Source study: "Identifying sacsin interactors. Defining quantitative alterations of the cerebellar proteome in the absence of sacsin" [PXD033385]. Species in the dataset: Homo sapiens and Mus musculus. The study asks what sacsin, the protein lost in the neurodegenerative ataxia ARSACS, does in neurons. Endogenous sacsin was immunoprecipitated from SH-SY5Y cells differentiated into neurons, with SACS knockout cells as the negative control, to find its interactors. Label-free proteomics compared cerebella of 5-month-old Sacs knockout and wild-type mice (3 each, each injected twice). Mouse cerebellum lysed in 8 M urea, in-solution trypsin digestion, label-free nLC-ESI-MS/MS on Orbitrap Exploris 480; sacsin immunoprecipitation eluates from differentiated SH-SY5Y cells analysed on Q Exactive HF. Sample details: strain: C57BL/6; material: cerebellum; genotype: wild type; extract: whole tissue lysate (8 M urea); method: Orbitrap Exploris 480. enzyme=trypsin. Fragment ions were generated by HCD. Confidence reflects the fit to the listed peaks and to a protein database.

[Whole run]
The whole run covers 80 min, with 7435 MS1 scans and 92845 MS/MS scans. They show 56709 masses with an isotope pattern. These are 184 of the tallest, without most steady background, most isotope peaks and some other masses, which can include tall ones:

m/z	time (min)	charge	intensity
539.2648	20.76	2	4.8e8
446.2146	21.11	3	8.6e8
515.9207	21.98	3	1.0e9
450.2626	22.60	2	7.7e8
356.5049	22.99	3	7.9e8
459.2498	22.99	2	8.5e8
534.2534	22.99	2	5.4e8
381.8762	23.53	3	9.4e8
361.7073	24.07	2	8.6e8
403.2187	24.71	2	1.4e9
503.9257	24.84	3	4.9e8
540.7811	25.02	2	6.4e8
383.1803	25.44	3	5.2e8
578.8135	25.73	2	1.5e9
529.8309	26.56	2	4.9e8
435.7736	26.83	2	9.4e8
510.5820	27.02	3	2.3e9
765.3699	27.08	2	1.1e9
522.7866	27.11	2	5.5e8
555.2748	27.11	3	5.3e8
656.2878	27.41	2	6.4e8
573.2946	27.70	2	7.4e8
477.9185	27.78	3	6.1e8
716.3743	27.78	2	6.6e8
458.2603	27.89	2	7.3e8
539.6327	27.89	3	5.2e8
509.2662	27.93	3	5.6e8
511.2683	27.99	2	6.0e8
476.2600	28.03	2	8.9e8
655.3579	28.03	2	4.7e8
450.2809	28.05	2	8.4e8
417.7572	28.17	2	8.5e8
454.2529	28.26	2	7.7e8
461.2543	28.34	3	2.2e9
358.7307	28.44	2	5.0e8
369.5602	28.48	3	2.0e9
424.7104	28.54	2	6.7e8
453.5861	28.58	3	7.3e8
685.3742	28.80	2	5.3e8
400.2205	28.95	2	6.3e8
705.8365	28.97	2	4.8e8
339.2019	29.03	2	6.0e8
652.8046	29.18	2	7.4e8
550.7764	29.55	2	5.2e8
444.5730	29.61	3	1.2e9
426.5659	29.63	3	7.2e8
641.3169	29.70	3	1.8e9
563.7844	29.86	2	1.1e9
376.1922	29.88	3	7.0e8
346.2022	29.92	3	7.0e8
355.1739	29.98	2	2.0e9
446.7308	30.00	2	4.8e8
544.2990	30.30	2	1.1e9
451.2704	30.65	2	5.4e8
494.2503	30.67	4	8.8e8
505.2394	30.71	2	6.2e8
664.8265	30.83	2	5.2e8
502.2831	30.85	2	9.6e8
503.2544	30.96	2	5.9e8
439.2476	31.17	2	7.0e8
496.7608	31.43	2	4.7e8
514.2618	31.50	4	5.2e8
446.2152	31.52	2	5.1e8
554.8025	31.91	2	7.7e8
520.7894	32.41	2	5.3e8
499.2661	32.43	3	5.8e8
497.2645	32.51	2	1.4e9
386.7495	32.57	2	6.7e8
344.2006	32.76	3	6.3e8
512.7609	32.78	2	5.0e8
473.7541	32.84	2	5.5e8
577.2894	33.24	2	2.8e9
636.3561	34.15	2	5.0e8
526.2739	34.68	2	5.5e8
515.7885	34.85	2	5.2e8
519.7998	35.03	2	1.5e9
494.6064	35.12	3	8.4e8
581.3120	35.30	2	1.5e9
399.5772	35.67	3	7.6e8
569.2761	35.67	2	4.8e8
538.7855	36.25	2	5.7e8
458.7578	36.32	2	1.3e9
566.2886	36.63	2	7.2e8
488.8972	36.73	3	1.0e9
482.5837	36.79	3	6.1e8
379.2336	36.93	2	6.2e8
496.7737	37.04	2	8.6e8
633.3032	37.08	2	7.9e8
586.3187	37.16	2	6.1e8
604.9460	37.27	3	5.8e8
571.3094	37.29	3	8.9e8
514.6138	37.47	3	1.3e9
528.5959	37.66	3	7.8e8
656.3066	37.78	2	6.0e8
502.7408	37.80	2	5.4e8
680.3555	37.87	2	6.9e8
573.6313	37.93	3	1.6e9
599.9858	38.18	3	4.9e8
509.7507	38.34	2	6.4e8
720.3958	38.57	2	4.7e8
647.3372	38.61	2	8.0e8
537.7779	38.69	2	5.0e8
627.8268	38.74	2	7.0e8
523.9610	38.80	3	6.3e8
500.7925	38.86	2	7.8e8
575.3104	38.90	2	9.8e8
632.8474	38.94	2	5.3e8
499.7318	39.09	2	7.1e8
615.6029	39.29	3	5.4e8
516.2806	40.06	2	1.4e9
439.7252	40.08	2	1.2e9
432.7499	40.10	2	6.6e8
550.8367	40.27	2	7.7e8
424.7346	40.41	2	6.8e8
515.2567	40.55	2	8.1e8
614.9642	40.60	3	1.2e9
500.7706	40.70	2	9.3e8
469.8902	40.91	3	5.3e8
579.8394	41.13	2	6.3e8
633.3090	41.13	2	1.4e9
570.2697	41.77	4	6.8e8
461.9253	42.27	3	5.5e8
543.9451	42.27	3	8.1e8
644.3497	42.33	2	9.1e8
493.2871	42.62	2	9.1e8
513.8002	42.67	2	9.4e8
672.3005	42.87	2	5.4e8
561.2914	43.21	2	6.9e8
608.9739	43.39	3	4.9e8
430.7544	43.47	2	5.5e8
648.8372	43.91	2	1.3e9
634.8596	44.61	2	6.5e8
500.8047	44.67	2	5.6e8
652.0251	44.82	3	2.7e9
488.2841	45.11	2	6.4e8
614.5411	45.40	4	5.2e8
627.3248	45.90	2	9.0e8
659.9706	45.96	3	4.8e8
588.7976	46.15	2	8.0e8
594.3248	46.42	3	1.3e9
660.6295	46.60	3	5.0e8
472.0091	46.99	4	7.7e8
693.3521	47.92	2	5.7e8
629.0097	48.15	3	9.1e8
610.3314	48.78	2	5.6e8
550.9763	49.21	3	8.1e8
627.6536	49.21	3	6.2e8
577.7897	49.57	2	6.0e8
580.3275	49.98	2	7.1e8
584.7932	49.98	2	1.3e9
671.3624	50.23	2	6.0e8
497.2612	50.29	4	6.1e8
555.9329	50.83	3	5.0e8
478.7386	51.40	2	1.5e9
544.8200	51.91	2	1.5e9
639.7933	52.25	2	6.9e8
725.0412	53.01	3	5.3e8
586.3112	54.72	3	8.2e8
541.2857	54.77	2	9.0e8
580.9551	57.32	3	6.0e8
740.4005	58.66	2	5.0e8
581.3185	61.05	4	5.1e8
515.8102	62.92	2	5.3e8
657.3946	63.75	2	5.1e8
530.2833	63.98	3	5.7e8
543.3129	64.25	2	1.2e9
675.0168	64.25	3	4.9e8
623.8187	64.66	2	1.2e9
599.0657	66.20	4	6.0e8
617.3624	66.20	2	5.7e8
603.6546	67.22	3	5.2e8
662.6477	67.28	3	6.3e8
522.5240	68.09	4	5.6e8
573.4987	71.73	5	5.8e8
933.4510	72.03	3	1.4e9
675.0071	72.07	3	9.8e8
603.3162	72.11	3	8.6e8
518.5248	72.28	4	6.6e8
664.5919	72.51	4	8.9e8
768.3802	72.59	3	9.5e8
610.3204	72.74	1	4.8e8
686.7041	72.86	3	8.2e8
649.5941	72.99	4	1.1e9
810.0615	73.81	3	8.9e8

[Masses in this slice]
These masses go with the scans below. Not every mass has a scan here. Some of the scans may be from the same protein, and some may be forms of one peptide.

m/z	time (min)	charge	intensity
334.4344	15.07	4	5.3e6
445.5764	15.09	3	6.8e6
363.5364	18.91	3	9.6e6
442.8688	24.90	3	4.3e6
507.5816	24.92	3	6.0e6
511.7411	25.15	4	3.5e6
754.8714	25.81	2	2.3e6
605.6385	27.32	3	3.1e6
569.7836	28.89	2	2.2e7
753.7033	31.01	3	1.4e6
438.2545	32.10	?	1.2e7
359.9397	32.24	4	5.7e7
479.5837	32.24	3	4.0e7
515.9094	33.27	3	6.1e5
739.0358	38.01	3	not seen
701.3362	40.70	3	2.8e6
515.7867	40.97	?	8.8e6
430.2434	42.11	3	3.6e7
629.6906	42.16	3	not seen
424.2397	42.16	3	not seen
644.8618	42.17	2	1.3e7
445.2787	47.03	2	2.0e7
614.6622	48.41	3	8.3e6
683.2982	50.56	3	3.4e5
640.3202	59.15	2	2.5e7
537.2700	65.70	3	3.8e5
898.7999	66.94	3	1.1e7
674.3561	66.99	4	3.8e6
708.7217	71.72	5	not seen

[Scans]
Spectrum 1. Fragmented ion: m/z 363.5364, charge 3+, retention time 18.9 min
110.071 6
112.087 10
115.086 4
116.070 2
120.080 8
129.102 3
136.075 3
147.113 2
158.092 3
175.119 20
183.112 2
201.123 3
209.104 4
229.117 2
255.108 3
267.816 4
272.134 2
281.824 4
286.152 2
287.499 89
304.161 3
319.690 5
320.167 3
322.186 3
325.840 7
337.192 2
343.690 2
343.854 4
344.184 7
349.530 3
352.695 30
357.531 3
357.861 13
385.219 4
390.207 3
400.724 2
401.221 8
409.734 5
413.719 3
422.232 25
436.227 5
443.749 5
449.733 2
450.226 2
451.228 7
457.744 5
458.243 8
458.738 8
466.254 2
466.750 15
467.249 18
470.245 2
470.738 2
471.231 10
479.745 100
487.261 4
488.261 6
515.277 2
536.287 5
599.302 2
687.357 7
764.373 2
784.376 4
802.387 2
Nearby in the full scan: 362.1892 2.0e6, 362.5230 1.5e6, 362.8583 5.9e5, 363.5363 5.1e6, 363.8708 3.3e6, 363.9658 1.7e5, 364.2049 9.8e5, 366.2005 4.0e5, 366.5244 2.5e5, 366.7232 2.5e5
Proposed sequence: LDRPRFER
How sure: almost certain
Protein: cAMP-dependent protein kinase type I-alpha regulatory subunit (Prkar1a, Q9DBC7) (or a close relative)
Fragment assignments:
112.087 immonium R-NH3
120.080 immonium F
158.092 y1-NH3
175.119 y1
201.123 a2
229.117 b2
272.134 internal DR
286.152 y2-H2O
287.499 y6³⁺
304.161 y2
319.690 b5²⁺
325.840 y7³⁺
343.690 y5-H2O²⁺
344.184 y5-NH3²⁺
352.695 y5²⁺
357.531 prec-H2O³⁺
357.861 prec-NH3³⁺
385.219 b3
422.232 y6-NH3²⁺
451.228 y3
457.744 b7²⁺
479.745 y7-NH3²⁺
488.261 y7²⁺
687.357 y5-NH3

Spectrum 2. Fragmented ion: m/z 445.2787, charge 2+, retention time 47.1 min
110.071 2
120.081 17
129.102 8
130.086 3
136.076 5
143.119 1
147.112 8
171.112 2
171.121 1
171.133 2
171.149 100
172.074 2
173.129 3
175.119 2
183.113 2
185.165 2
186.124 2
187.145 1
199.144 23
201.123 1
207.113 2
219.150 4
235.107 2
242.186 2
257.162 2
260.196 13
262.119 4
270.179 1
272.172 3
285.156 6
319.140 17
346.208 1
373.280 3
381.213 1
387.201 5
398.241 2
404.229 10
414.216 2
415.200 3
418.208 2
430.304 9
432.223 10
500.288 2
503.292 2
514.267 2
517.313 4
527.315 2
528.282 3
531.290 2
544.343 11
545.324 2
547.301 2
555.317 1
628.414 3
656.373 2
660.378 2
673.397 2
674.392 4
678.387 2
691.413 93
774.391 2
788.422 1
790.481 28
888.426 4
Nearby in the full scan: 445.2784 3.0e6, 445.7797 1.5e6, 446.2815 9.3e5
Proposed sequence: VVFNGLLK
How sure: almost certain
Protein: Protein kinase C epsilon type (Prkce, P16054)
Fragment assignments:
120.081 immonium F
129.102 y1-H2O
130.086 y1-NH3
143.119 internal GL-CO
147.112 y1
171.112 internal GL
171.149 a2
199.144 b2
242.186 y2-H2O
260.196 y2
262.119 internal FN
285.156 internal NGL
319.140 internal FNG
346.208 b3
373.280 y3
398.241 internal NGLL
418.208 internal VFNG
430.304 y4
432.223 internal FNGL
527.315 y5-NH3
544.343 y5
674.392 y6-NH3
691.413 y6
790.481 y7

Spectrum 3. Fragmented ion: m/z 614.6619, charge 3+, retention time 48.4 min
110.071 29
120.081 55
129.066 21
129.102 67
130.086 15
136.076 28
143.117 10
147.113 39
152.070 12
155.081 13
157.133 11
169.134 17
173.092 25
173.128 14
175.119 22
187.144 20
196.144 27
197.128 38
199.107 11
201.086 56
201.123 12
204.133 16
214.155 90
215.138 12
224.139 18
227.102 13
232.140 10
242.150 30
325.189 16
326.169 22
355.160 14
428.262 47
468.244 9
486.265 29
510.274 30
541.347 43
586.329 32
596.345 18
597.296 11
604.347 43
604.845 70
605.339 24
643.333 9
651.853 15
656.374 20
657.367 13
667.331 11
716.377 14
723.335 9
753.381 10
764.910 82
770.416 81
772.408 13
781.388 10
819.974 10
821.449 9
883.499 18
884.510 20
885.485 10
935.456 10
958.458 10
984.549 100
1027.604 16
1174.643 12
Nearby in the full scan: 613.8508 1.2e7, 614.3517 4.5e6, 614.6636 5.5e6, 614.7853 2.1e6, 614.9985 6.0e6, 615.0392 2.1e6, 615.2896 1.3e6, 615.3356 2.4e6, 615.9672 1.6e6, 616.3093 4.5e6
Proposed sequence: AEIPEQFGPIRTVAEGK
How sure: almost certain
Protein: Echinoderm microtubule-associated protein-like 1 (Eml1, Q05BC3)
Fragment assignments:
120.081 immonium F
129.102 y1-H2O
130.086 y1-NH3
147.113 y1
173.092 a2
201.086 b2
204.133 y2
355.160 internal PEQ
428.262 y8-H2O²⁺
468.244 internal IPEQ
510.274 y14³⁺
651.853 y12²⁺
716.377 y13²⁺
764.910 y14²⁺
821.449 y15²⁺
1027.604 y10
1174.643 y11

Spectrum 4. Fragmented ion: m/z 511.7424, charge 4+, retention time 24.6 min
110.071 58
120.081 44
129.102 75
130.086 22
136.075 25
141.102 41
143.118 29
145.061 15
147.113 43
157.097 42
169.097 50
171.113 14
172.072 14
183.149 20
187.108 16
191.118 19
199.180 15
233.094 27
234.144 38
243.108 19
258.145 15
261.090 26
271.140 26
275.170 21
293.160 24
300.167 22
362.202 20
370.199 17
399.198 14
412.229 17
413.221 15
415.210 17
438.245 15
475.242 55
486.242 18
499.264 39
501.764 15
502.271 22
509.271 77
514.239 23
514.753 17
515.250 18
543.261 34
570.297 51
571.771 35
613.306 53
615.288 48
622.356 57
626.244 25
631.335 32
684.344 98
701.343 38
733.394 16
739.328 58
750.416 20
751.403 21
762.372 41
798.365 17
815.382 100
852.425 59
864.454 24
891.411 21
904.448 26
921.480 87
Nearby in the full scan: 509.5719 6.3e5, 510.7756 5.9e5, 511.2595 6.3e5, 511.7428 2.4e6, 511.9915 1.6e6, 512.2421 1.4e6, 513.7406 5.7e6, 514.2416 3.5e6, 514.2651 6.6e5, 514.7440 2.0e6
Proposed sequence: AFTHGVAMSGGGGVNMASHQK
How sure: almost certain
Protein: Gamma-adducin (Add3, Q9QYB5)
Fragment assignments:
110.071 immonium H
120.081 immonium F
129.102 y1-H2O
130.086 y1-NH3
147.113 y1
172.072 internal GGG
191.118 a2
258.145 y2-NH3
275.170 y2
412.229 y3
486.242 y9²⁺
499.264 y4
514.239 b5
514.753 y10²⁺
543.261 y11²⁺
570.297 y5
571.771 y12²⁺
613.306 b6
615.288 b14²⁺
684.344 b7
701.343 y6
815.382 b8
Probable co-eluting peptide: VGNQIFQSK (2+), giving b2 157.097, y2 234.144, b3 271.140, y3 362.202, b4 399.198, y4 509.271, y5 622.356, y6 750.416, y7 864.454, y8 921.480

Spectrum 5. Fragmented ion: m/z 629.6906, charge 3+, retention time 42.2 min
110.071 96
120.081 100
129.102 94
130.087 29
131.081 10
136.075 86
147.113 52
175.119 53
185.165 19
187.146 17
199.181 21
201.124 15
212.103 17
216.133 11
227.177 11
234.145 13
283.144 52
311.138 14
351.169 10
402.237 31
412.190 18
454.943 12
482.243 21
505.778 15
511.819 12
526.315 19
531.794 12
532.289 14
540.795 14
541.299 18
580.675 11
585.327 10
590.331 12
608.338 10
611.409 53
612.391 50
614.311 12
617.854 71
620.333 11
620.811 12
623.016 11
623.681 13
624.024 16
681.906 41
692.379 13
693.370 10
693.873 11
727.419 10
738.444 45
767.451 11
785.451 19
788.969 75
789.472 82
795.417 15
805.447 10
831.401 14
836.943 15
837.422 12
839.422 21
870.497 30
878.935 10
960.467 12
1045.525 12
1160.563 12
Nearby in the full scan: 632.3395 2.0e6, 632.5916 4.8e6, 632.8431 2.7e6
Proposed sequence: FYTLKPDRNIHLTLR
How sure: almost certain
Protein: NmrA-like family domain-containing protein 1 (Nmral1, Q8K2T1)
Fragment assignments:
110.071 immonium H
120.081 immonium F
136.075 immonium Y
175.119 y1
283.144 a2
311.138 b2
412.190 b3
511.819 y8²⁺
526.315 y13³⁺
617.854 y10²⁺
623.681 prec-H2O³⁺
624.024 prec-NH3³⁺
681.906 y11²⁺
693.370 b11²⁺
693.873 b11²⁺ M+1
738.444 y12²⁺
788.969 y13²⁺
789.472 y13²⁺ M+1
870.497 y14²⁺

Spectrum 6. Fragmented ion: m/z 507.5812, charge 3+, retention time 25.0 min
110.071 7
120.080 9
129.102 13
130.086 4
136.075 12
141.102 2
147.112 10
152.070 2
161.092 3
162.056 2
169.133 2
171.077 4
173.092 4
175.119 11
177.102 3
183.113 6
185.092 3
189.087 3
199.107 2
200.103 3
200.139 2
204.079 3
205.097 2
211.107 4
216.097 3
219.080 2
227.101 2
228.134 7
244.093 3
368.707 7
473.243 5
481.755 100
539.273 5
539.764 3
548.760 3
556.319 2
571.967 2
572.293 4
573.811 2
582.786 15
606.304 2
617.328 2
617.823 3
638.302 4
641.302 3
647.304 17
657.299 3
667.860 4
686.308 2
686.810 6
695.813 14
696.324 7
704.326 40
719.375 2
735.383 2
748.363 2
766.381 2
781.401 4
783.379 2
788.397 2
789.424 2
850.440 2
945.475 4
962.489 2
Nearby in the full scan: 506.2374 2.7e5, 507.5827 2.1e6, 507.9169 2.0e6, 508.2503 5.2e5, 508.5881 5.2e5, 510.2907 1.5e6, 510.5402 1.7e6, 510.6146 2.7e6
Proposed sequence: INESDPEYLRER
How sure: almost certain
Protein: Gamma-adducin (Add3, Q9QYB5)
Fragment assignments:
136.075 immonium Y
175.119 y1
199.107 internal PE-CO
200.139 a2
211.107 b2-NH3
216.097 internal NE-CO
227.101 internal PE
228.134 b2
244.093 internal NE
368.707 y5²⁺
473.243 y7-NH3²⁺
481.755 y7²⁺
539.273 y8²⁺
556.319 y4-NH3
582.786 y9²⁺
638.302 y10-H2O²⁺
647.304 y10²⁺
695.813 y11-NH3²⁺
704.326 y11²⁺
719.375 y5-NH3
788.397 internal PEYLRE
945.475 y7-NH3

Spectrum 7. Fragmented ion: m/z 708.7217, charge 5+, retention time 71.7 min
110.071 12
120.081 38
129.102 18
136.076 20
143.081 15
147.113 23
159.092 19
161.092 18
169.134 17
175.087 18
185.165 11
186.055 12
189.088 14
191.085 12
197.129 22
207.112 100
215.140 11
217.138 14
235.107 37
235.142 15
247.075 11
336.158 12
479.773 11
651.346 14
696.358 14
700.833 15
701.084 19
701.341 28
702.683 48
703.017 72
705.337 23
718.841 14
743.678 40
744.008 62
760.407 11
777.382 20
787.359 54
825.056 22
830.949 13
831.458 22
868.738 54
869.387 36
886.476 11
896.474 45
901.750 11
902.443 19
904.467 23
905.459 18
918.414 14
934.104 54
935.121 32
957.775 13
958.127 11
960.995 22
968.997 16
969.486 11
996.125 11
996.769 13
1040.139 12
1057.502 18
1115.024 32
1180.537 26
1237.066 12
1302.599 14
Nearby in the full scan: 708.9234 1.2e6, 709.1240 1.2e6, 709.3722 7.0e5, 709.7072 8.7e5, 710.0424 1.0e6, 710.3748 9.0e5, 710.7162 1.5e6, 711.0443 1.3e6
Proposed sequence: SFTSMDAPVMIMN[Deamidated]GKDEMHDVEDELAQRVSR
How sure: highly likely
Protein: Gamma-adducin (Add3, Q9QYB5)
Fragment assignments:
110.071 immonium H
120.081 immonium F
161.092 internal TS-CO
169.134 internal PV-CO
189.088 internal TS
197.129 internal PV
207.112 a2
235.107 b2
247.075 internal MD
336.158 b3
479.773 y8²⁺
651.346 y11²⁺
705.337 y18³⁺
743.678 y19³⁺
744.008 y19³⁺ M+1
777.382 y13²⁺
787.359 y20³⁺
825.056 y21³⁺
868.738 y22³⁺
901.750 y23³⁺
918.414 b9-H2O
934.104 y24³⁺
957.775 y25³⁺
996.125 y26³⁺
1057.502 y18²⁺
1115.024 y19²⁺
1180.537 b11
1237.066 y21²⁺
1302.599 y22²⁺

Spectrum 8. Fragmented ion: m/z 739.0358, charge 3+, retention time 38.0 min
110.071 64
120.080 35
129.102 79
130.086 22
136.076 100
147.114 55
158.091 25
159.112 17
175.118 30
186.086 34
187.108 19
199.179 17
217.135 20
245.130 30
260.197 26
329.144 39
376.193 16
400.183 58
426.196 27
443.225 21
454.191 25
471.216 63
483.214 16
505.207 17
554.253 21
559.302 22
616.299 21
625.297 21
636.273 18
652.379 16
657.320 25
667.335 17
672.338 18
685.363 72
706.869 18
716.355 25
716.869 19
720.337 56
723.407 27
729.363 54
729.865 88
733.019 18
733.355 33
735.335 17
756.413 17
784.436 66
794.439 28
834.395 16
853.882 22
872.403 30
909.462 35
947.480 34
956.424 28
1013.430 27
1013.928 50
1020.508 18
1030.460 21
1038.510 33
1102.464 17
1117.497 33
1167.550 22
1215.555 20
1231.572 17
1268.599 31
Proposed sequence: RGAISAEVYTEEDAASYVRK
How sure: almost certain
Protein: cAMP-dependent protein kinase type I-alpha regulatory subunit (Prkar1a, Q9DBC7)
Fragment assignments:
129.102 y1-H2O
130.086 y1-NH3
136.076 immonium Y
147.114 y1
652.379 y5
667.335 b7-H2O
685.363 b7
716.355 y12²⁺
723.407 y6
733.019 prec-H2O³⁺
733.355 prec-NH3³⁺
784.436 b8
794.439 y7
909.462 y8
947.480 b9
1020.508 y9-H2O
1038.510 y9
1167.550 y10
1268.599 y11

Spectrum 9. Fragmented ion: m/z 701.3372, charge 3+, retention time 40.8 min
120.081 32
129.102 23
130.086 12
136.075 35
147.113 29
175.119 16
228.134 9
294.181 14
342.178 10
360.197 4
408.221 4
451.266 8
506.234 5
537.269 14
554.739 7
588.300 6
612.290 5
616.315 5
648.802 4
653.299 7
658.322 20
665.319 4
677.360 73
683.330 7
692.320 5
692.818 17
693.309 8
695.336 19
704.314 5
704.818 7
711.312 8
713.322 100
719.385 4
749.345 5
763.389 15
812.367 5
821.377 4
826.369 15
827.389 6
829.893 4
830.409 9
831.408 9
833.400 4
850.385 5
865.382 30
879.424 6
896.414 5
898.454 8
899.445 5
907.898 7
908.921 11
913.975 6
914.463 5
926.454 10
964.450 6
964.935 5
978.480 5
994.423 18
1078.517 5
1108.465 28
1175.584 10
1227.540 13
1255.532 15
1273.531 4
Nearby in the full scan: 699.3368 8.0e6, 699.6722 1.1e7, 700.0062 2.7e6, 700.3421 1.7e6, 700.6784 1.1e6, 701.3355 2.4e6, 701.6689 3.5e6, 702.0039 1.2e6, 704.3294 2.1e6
Proposed sequence: ERYFDRINESDPEYLR
How sure: almost certain
Protein: Gamma-adducin (Add3, Q9QYB5)
Fragment assignments:
120.081 immonium F
136.075 immonium Y
175.119 y1
228.134 internal IN
451.266 y3
612.290 b9²⁺
658.322 y15³⁺
677.360 y5
693.309 b5-H2O
695.336 prec-H2O³⁺
704.314 b11-H2O²⁺
704.818 b11-NH3²⁺
711.312 b5
713.322 b11²⁺
826.369 b13²⁺
827.389 y13²⁺
850.385 b6-NH3
879.424 y7
907.898 b14²⁺
908.921 y14²⁺
964.450 b15²⁺
978.480 y15-NH3²⁺

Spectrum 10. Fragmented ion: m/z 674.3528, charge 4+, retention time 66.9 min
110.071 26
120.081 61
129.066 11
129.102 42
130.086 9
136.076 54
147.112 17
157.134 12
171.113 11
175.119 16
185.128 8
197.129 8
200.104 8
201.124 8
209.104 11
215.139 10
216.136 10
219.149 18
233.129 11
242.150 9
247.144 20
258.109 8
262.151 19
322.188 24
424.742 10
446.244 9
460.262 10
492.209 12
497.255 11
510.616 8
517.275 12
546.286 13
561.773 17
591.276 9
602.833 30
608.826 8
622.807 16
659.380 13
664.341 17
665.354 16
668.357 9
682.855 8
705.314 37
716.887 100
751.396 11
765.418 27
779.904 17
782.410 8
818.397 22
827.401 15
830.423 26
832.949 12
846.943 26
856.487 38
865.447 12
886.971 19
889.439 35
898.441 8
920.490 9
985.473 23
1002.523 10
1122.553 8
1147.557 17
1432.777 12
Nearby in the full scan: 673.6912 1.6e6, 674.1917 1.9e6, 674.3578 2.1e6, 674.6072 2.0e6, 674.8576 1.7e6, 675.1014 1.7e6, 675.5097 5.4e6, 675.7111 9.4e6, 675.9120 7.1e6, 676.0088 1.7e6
Proposed sequence: HAVGPRPQTFLLDPYIALNVDDSR
How sure: almost certain
Protein: Protein kinase C epsilon type (Prkce, P16054)
Fragment assignments:
110.071 immonium H
120.081 immonium F
136.076 immonium Y
157.134 internal IA-CO
171.113 internal AV
175.119 y1
185.128 internal IA
209.104 b2
262.151 y2
492.209 y4
510.616 b14³⁺
546.286 b10²⁺
591.276 y5
602.833 b11²⁺
622.807 y11-H2O²⁺
659.380 b12²⁺
705.314 y6
716.887 b13²⁺
765.418 b14²⁺
818.397 y7
846.943 b15²⁺
889.439 y8
1002.523 y9
1147.557 y10-H2O
1432.777 b13

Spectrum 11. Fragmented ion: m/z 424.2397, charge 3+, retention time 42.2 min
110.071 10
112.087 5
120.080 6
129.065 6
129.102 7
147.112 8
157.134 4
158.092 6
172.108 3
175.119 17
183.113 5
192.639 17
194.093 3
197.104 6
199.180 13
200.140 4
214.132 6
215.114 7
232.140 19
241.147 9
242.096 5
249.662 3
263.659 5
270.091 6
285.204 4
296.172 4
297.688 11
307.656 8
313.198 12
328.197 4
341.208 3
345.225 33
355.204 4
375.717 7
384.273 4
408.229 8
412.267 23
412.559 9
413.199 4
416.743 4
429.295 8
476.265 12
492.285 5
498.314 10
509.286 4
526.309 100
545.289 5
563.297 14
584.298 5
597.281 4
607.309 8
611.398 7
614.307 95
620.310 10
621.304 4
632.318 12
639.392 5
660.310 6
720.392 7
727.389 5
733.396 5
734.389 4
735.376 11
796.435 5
Proposed sequence: GRVVNIS[Dehydrated]SMLGR
How sure: more likely than not
Runners-up: GRVVNISS[Dehydrated]MLGR (less likely)
Protein: D-beta-hydroxybutyrate dehydrogenase, mitochondrial (Bdh1, Q80XN0)
Fragment assignments (best match):
112.087 immonium R-NH3
158.092 y1-NH3
175.119 y1
183.113 internal IS[Dehydrated]
197.104 b2-NH3
214.132 b2
215.114 y2-NH3
232.140 y2
263.659 b5²⁺
285.204 a3
296.172 b3-NH3
307.656 y6-H2O²⁺
313.198 b3
328.197 y3-NH3
345.225 y3
384.273 a4
412.267 b4
476.265 y4
498.314 a5
509.286 b5-NH3
526.309 b5
545.289 y5-H2O
563.297 y5
611.398 a6
614.307 y6-H2O
632.318 y6
639.392 b6
727.389 y7-H2O

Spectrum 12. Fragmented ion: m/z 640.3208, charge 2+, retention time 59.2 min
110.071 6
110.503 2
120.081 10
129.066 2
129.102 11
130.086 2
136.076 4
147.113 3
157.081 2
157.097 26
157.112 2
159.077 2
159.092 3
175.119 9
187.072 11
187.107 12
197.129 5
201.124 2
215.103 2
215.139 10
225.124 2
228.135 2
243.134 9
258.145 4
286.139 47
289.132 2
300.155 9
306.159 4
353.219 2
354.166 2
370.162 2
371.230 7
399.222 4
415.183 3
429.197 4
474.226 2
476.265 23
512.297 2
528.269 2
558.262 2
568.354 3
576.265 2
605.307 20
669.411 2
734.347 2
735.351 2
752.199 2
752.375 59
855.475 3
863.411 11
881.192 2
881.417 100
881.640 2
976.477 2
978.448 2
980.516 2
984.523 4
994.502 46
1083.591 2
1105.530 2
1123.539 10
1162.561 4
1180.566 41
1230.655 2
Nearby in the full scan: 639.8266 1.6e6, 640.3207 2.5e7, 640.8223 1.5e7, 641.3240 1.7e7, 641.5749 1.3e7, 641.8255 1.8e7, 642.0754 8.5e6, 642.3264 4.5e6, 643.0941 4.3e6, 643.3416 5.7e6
Proposed sequence: VGEIEFEGLMR
How sure: almost certain
Protein: Gamma-adducin (Add3, Q9QYB5)
Fragment assignments:
120.081 immonium F
129.102 a2
157.097 b2
159.077 internal GE-CO
175.119 y1
187.072 internal GE
215.139 internal EI-CO
225.124 internal EI-H2O
243.134 internal EI
258.145 a3
286.139 b3
289.132 y2-NH3
300.155 internal GEI
306.159 y2
371.230 a4
399.222 b4
429.197 internal GEIE
476.265 y4
528.269 b5
605.307 y5
735.351 y6-NH3
752.375 y6
863.411 y7-H2O
881.417 y7
994.502 y8
1105.530 b10
1123.539 y9
1162.561 y10-H2O
1180.566 y10
Probable co-eluting peptide: DVSDTVAFVEWTPPRAK (3+), giving y1 147.113, b2 215.103, y5 568.354, y8 984.523, y9 1083.591, y10 1230.655

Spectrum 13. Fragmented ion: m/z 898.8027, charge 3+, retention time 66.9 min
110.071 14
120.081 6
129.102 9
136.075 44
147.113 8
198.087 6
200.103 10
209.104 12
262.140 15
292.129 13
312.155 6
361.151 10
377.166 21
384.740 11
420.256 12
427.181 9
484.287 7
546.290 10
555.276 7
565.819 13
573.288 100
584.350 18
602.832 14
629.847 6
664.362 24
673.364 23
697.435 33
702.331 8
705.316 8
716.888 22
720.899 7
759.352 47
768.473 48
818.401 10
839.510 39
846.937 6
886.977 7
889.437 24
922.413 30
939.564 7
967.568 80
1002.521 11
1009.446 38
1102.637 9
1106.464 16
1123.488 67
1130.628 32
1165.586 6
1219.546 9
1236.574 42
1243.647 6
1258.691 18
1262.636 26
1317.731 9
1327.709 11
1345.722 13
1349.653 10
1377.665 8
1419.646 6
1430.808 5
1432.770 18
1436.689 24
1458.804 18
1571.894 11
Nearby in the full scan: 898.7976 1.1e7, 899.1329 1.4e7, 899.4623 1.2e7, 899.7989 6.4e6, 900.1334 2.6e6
Proposed sequence: TRINVLAAQYQSLLNSYGEPVDDK
How sure: highly likely
Protein: Dynamin-1-like protein (Dnm1l, Q8K1M6)
Fragment assignments:
129.102 y1-H2O
136.075 immonium Y
147.113 y1
200.103 internal AQ
262.140 y2
292.129 internal QY
312.155 internal PVD
377.166 y3
384.740 b7²⁺
420.256 b8²⁺
427.181 internal PVDD
484.287 b9²⁺
555.276 y5-H2O
565.819 b10²⁺
573.288 y5
584.350 b5
629.847 b11²⁺
664.362 b12-H2O²⁺
673.364 b12²⁺
697.435 b6
702.331 y6
720.899 b13-H2O²⁺
759.352 y7
768.473 b7
839.510 b8
922.413 y8
967.568 b9
1009.446 y9
1102.637 a10
1106.464 y10-NH3
1123.488 y10
1130.628 b10
1219.546 y11-NH3
1236.574 y11
1258.691 b11
1317.731 a12
1327.709 b12-H2O
1345.722 b12
1349.653 y12
1430.808 a13
1436.689 y13
1458.804 b13
1571.894 b14

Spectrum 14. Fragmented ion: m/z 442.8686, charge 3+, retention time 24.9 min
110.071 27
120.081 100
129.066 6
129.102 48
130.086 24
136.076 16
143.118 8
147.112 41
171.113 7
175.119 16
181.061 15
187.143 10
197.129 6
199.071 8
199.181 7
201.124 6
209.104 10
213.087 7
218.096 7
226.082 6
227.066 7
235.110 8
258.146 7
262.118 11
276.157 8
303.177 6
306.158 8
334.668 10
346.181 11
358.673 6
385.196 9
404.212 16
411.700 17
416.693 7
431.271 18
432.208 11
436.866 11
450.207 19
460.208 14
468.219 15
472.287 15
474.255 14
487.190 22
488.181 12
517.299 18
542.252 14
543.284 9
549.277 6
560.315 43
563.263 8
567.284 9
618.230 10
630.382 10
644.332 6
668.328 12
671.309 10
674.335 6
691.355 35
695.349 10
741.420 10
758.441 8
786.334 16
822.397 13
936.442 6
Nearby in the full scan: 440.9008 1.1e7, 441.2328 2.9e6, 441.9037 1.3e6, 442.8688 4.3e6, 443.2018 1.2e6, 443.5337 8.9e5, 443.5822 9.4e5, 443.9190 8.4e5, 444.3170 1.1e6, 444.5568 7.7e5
Proposed sequence: QDFNMMEQRK
How sure: almost certain
Protein: Gamma-adducin (Add3, Q9QYB5)
Fragment assignments:
120.081 immonium F
129.102 y1-H2O
130.086 y1-NH3
147.112 y1
226.082 b2-H2O
227.066 b2-NH3
262.118 internal FN
346.181 y5²⁺
411.700 y6²⁺
431.271 y3
436.866 prec-H2O³⁺
460.208 y7-NH3²⁺
487.190 b4-H2O
488.181 b4-NH3
542.252 y8²⁺
543.284 y4-NH3
560.315 y4
618.230 b5-H2O
674.335 y5-NH3
691.355 y5
822.397 y6
936.442 y7

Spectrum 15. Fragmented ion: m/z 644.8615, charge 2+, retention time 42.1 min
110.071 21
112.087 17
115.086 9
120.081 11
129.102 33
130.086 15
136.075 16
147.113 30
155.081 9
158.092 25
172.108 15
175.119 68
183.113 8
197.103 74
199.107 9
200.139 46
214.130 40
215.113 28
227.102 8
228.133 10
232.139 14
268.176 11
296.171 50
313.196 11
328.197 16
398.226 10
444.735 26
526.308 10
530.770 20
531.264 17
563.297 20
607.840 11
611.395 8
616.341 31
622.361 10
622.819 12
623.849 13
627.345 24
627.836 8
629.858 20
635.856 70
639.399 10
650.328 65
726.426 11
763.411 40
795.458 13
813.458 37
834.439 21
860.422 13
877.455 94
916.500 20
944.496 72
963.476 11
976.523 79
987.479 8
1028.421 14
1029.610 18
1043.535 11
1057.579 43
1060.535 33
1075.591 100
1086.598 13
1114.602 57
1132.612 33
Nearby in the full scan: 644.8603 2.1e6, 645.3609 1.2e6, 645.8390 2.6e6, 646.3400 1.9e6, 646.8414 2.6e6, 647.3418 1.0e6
Proposed sequence: GRVVNISSMLGR
How sure: almost certain
Protein: D-beta-hydroxybutyrate dehydrogenase, mitochondrial (Bdh1, Q80XN0)
Fragment assignments:
112.087 immonium R-NH3
158.092 y1-NH3
175.119 y1
197.103 b2-NH3
200.139 internal NI-CO
214.130 b2
215.113 y2-NH3
228.133 internal NI
232.139 y2
296.171 b3-NH3
313.196 b3
328.197 y3-NH3
398.226 b8-H2O²⁺
526.308 b5
563.297 y5
607.840 y11-NH3²⁺
611.395 a6
622.361 b6-NH3
635.856 prec-H2O²⁺
639.399 b6
650.328 y6
726.426 b7
763.411 y7
813.458 b8
860.422 y8-NH3
877.455 y8
916.500 a9
944.496 b9
976.523 y9
1057.579 b10
1075.591 y10
1114.602 b11

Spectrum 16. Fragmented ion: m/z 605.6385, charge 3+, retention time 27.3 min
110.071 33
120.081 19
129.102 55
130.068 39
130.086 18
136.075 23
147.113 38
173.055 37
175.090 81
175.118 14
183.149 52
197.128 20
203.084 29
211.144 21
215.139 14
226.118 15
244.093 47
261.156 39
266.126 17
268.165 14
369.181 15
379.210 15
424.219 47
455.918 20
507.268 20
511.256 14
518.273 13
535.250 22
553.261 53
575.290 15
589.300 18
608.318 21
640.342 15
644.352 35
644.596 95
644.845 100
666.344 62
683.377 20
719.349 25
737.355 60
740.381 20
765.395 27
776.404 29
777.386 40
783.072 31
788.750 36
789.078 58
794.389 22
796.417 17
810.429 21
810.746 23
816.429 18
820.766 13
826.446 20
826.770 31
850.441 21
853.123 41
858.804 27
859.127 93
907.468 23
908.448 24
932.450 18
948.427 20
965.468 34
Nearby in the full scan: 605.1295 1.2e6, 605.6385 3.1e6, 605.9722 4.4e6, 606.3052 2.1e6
Proposed sequence: LQHQTELGNQLEYNK
How sure: almost certain
Protein: Serine/threonine-protein kinase TAO2 (Taok2, Q6ZQ29)
Fragment assignments:
110.071 immonium H
129.102 y1-H2O
130.086 y1-NH3
136.075 immonium Y
147.113 y1
261.156 y2
369.181 b6²⁺
379.210 b3
424.219 y3
507.268 b4
511.256 b9²⁺
535.250 y4-H2O
553.261 y4
575.290 b10²⁺
608.318 b5
666.344 y5
719.349 b6-H2O
737.355 b6
777.386 y6-NH3
850.441 b7
907.468 b8
908.448 y7
965.468 y8

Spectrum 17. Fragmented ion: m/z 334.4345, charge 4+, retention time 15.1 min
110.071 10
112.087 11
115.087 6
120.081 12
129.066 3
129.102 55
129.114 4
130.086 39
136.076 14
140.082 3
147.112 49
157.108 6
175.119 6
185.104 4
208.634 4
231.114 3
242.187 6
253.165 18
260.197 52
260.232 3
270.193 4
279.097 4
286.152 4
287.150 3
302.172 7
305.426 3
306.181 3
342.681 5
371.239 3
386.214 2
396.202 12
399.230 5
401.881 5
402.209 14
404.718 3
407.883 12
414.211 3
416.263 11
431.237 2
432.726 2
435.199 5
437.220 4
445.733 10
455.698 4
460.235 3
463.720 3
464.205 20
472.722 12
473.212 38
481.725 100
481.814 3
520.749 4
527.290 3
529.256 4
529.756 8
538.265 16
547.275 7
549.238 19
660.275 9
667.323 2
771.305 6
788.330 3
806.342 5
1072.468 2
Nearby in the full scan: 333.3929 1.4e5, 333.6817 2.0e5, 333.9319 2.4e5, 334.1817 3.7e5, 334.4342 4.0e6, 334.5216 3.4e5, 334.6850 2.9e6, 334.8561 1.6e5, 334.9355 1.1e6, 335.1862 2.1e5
Proposed sequence: IREQNRYDLK
How sure: almost certain
Protein: Gamma-adducin (Add3, Q9QYB5)
Fragment assignments:
112.087 immonium R-NH3
129.102 y1-H2O
129.114 immonium R
130.086 y1-NH3
136.076 immonium Y
147.112 y1
242.187 y2-H2O
253.165 b2-NH3
260.197 y2
270.193 b2
371.239 a3
396.202 y6-NH3²⁺
399.230 b3
404.718 y6²⁺
407.883 y9³⁺
414.211 internal REQ
435.199 internal RYD
460.235 y7-NH3²⁺
527.290 b4
529.256 b8-H2O²⁺
529.756 b8-NH3²⁺
538.265 b8²⁺
549.238 internal NRYD

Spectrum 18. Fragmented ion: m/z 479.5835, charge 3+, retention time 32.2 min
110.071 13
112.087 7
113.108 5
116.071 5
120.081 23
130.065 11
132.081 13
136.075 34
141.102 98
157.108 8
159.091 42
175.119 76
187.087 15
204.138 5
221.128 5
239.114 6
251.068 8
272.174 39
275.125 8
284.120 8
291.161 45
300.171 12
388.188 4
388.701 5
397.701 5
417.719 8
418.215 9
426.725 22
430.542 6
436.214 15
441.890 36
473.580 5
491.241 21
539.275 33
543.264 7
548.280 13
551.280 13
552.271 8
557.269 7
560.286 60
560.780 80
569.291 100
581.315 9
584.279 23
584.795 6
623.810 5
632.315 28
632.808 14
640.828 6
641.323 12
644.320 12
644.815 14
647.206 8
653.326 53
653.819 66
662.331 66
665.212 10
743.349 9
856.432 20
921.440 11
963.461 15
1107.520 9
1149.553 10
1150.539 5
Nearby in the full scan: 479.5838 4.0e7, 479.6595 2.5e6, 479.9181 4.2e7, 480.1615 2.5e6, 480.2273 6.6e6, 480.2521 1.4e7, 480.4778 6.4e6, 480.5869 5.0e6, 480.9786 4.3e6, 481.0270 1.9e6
Proposed sequence: LWGIDRDSYRR
How sure: almost certain
Protein: cAMP-dependent protein kinase type I-alpha regulatory subunit (Prkar1a, Q9DBC7) (or a close relative)
Fragment assignments:
112.087 immonium R-NH3
136.075 immonium Y
157.108 y1-H2O
159.091 immonium W
175.119 y1
272.174 a2
291.161 y4²⁺
300.171 b2
417.719 y6-H2O²⁺
418.215 y6-NH3²⁺
426.725 y6²⁺
441.890 y10³⁺
473.580 prec-H2O³⁺
560.286 y9-H2O²⁺
560.780 y9-NH3²⁺
569.291 y9²⁺
581.315 y4
653.326 y10-H2O²⁺
653.819 y10-NH3²⁺
662.331 y10²⁺
856.432 b7

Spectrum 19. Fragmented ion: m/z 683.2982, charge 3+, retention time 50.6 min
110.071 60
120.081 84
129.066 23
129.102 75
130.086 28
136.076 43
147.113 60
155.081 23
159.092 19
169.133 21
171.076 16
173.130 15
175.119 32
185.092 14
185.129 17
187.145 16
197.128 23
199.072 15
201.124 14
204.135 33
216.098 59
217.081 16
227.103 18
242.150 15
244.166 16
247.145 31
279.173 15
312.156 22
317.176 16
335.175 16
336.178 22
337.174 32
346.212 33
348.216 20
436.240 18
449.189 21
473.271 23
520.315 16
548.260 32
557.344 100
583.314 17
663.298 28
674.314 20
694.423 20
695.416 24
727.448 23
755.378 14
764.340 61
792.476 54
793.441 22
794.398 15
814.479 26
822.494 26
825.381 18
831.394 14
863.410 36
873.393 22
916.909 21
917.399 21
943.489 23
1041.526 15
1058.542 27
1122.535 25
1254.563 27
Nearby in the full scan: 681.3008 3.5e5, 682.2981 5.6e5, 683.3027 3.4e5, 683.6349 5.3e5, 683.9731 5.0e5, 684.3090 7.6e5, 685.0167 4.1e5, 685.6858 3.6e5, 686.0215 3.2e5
Proposed sequence: TNSPAWHDEFVTDVCNGR
How sure: almost certain
Protein: Protein kinase C epsilon type (Prkce, P16054)
Fragment assignments:
110.071 immonium H
120.081 immonium F
159.092 immonium W
175.119 y1
199.072 b2-NH3
216.098 b2
449.189 y4
548.260 y5
663.298 y6
764.340 y7
863.410 y8
873.393 y15²⁺
916.909 y16²⁺
1254.563 y11

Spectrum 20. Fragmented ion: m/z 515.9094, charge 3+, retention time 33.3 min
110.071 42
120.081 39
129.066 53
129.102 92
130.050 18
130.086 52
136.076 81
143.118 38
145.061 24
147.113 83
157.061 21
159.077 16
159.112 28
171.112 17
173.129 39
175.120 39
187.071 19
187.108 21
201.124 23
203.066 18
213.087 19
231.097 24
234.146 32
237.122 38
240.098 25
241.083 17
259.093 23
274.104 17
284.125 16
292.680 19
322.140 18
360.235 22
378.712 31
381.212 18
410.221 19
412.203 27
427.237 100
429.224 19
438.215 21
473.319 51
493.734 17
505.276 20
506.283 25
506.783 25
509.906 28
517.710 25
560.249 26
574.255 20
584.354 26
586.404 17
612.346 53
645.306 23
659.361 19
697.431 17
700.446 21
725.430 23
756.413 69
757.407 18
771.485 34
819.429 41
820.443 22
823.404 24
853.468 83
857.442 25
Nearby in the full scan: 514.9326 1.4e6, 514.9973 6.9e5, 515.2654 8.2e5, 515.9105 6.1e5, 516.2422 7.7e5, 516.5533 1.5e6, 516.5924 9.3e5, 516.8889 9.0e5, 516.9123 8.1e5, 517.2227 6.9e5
Proposed sequence: QQGLDEN[Deamidated]HELFSK
How sure: highly likely
Protein: a variant or close relative of Gamma-adducin (Add3, Q9QYB5)
Fragment assignments:
110.071 immonium H
120.081 immonium F
129.102 y1-H2O
130.086 y1-NH3
147.113 y1
234.146 y2
240.098 b2-NH3
381.212 y3
427.237 b4
438.215 y7²⁺
493.734 y8-H2O²⁺
509.906 prec-H2O³⁺
517.710 b9-H2O²⁺
560.249 y9²⁺
574.255 b10-H2O²⁺
645.306 y11²⁺

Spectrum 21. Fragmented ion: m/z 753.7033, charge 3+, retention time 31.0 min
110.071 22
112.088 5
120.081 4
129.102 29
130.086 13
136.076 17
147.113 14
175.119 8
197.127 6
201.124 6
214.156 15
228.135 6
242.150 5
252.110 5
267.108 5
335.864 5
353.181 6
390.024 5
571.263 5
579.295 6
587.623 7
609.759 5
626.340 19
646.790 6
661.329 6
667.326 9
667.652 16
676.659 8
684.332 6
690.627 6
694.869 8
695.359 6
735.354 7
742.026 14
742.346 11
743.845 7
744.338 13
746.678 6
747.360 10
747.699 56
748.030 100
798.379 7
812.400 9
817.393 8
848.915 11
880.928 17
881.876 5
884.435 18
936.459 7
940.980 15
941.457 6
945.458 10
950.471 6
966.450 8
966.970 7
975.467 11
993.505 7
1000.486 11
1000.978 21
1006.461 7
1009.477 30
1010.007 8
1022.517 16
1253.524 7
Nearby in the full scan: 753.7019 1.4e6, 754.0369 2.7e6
Proposed sequence: QIQEHEQDSALREQLSGYK
How sure: highly likely
Protein: Serine/threonine-protein kinase TAO2 (Taok2, Q6ZQ29)
Fragment assignments:
110.071 immonium H
112.088 immonium R-NH3
129.102 y1-H2O
130.086 y1-NH3
136.076 immonium Y
147.113 y1
201.124 internal LS
214.156 a2
242.150 b2
267.108 internal EH
353.181 b3-NH3
626.340 y11²⁺
695.359 y6
747.699 prec-H2O³⁺
748.030 prec-NH3³⁺
812.400 y14²⁺
880.928 y15²⁺
936.459 y16-H2O²⁺
945.458 y16²⁺
966.450 b17-H2O²⁺
966.970 b17-NH3²⁺
975.467 b17²⁺
1000.486 y17-H2O²⁺
1000.978 y17-NH3²⁺
1009.477 y17²⁺

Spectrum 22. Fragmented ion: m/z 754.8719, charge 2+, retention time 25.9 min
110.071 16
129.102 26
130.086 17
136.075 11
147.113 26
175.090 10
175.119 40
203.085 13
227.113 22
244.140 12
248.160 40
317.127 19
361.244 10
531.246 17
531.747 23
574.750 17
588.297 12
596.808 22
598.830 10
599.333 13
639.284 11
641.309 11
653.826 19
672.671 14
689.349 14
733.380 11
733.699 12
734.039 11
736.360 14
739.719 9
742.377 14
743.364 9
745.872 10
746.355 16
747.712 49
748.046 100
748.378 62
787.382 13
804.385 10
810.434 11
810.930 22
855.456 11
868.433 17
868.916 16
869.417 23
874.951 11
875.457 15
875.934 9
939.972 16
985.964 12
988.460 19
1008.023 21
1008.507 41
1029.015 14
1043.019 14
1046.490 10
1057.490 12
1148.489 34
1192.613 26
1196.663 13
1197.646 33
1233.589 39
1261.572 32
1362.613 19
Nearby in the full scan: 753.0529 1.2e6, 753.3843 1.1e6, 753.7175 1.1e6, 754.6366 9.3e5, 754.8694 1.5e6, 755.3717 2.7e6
Proposed sequence: MANPARSPYC[Carbamidomethyl]ITK
How sure: almost certain
Protein: D-beta-hydroxybutyrate dehydrogenase, mitochondrial (Bdh1, Q80XN0)
Fragment assignments:
129.102 y1-H2O
130.086 y1-NH3
136.075 immonium Y
147.113 y1
175.090 a2
203.085 b2
248.160 y2
317.127 b3
361.244 y3
574.750 b10²⁺
588.297 y10-NH3²⁺
596.808 y10²⁺
641.309 b6
653.826 y11²⁺
689.349 y12²⁺
745.872 prec-H2O²⁺
746.355 prec-NH3²⁺
868.433 y7
988.460 b9
1148.489 b10
1192.613 y10
1233.589 a11
1261.572 b11
1362.613 b12

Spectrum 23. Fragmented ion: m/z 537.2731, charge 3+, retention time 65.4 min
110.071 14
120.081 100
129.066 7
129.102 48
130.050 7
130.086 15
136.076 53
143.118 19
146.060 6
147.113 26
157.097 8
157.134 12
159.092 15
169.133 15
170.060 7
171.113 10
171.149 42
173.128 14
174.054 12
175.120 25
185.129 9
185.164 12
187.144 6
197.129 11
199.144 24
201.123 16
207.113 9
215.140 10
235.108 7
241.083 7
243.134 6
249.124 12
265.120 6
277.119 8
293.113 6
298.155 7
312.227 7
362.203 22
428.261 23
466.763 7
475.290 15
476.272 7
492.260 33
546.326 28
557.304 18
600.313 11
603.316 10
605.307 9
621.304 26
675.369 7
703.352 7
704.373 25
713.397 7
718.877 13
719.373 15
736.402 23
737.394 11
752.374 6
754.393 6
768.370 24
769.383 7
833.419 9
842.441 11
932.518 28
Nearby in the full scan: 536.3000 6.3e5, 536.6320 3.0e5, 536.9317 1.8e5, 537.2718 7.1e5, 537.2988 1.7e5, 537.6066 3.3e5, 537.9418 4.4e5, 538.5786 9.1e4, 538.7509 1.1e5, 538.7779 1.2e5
Proposed sequence: WKVGEIEFEGLM[Oxidation]R
How sure: almost certain
Protein: Gamma-adducin (Add3, Q9QYB5)
Fragment assignments:
120.081 immonium F
159.092 immonium W
175.120 y1
298.155 b2-NH3
428.261 y4-CH4SO
492.260 y4
557.304 y5-CH4SO
600.313 b5
621.304 y5
704.373 y6-CH4SO
713.397 b6
768.370 y6
833.419 y7-CH4SO
842.441 b7

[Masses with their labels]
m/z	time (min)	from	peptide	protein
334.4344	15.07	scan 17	IREQNRYDLK	Add3
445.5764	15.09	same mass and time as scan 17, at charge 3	IREQNRYDLK	Add3
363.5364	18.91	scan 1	LDRPRFER	Prkar1a (or a close relative)
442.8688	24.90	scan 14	QDFNMMEQRK	Add3
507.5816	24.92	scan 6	INESDPEYLRER	Add3
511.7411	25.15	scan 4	AFTHGVAMSGGGGVNMASHQK	Add3
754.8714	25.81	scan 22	MANPARSPYC[Carbamidomethyl]ITK	Bdh1
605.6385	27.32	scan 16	LQHQTELGNQLEYNK	Taok2
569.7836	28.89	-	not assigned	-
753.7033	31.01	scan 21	QIQEHEQDSALREQLSGYK	Taok2
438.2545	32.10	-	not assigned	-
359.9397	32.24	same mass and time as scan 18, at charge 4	LWGIDRDSYRR	Prkar1a (or a close relative)
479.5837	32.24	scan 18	LWGIDRDSYRR	Prkar1a (or a close relative)
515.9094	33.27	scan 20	QQGLDEN[Deamidated]HELFSK	a variant or close relative of Add3
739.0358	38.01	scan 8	RGAISAEVYTEEDAASYVRK	Prkar1a
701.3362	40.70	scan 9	ERYFDRINESDPEYLR	Add3
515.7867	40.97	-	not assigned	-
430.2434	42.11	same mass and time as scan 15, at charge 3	GRVVNISSMLGR	Bdh1
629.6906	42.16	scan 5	FYTLKPDRNIHLTLR	Nmral1
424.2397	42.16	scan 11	GRVVNIS[Dehydrated]SMLGR (site uncertain)	Bdh1
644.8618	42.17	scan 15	GRVVNISSMLGR	Bdh1
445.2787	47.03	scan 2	VVFNGLLK	Prkce
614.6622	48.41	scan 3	AEIPEQFGPIRTVAEGK	Eml1
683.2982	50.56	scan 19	TNSPAWHDEFVTDVCNGR	Prkce
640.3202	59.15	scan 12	VGEIEFEGLMR	Add3
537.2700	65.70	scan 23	WKVGEIEFEGLM[Oxidation]R	Add3
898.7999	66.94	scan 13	TRINVLAAQYQSLLNSYGEPVDDK	Dnm1l
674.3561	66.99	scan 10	HAVGPRPQTFLLDPYIALNVDDSR	Prkce
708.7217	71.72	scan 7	SFTSMDAPVMIMN[Deamidated]GKDEMHDVEDELAQRVSR	Add3

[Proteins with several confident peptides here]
- Scans 1, 8 and 18: 3 peptides of cAMP-dependent protein kinase type I-alpha regulatory subunit (Prkar1a, Q9DBC7). These scans cover residues 97-116, 223-233 and 350-357 of its 381 residues. 2 of the peptides could also come from a close relative.
- Scans 2, 10 and 19: 3 peptides of Protein kinase C epsilon type (Prkce, P16054). These scans cover residues 2-9, 27-50 and 60-77 of its 737 residues.
- Scans 4, 6, 7, 9, 12, 14, 17, 20 and 23: 9 peptides of Gamma-adducin (Add3, Q9QYB5) or of its close relatives.
- Scans 11, 15 and 22: 2 peptides of D-beta-hydroxybutyrate dehydrogenase, mitochondrial (Bdh1, Q80XN0). These scans cover residues 188-212 of its 343 residues.
- Scans 16 and 21: 2 peptides of Serine/threonine-protein kinase TAO2 (Taok2, Q6ZQ29). These scans cover residues 485-503 and 715-729 of its 1240 residues.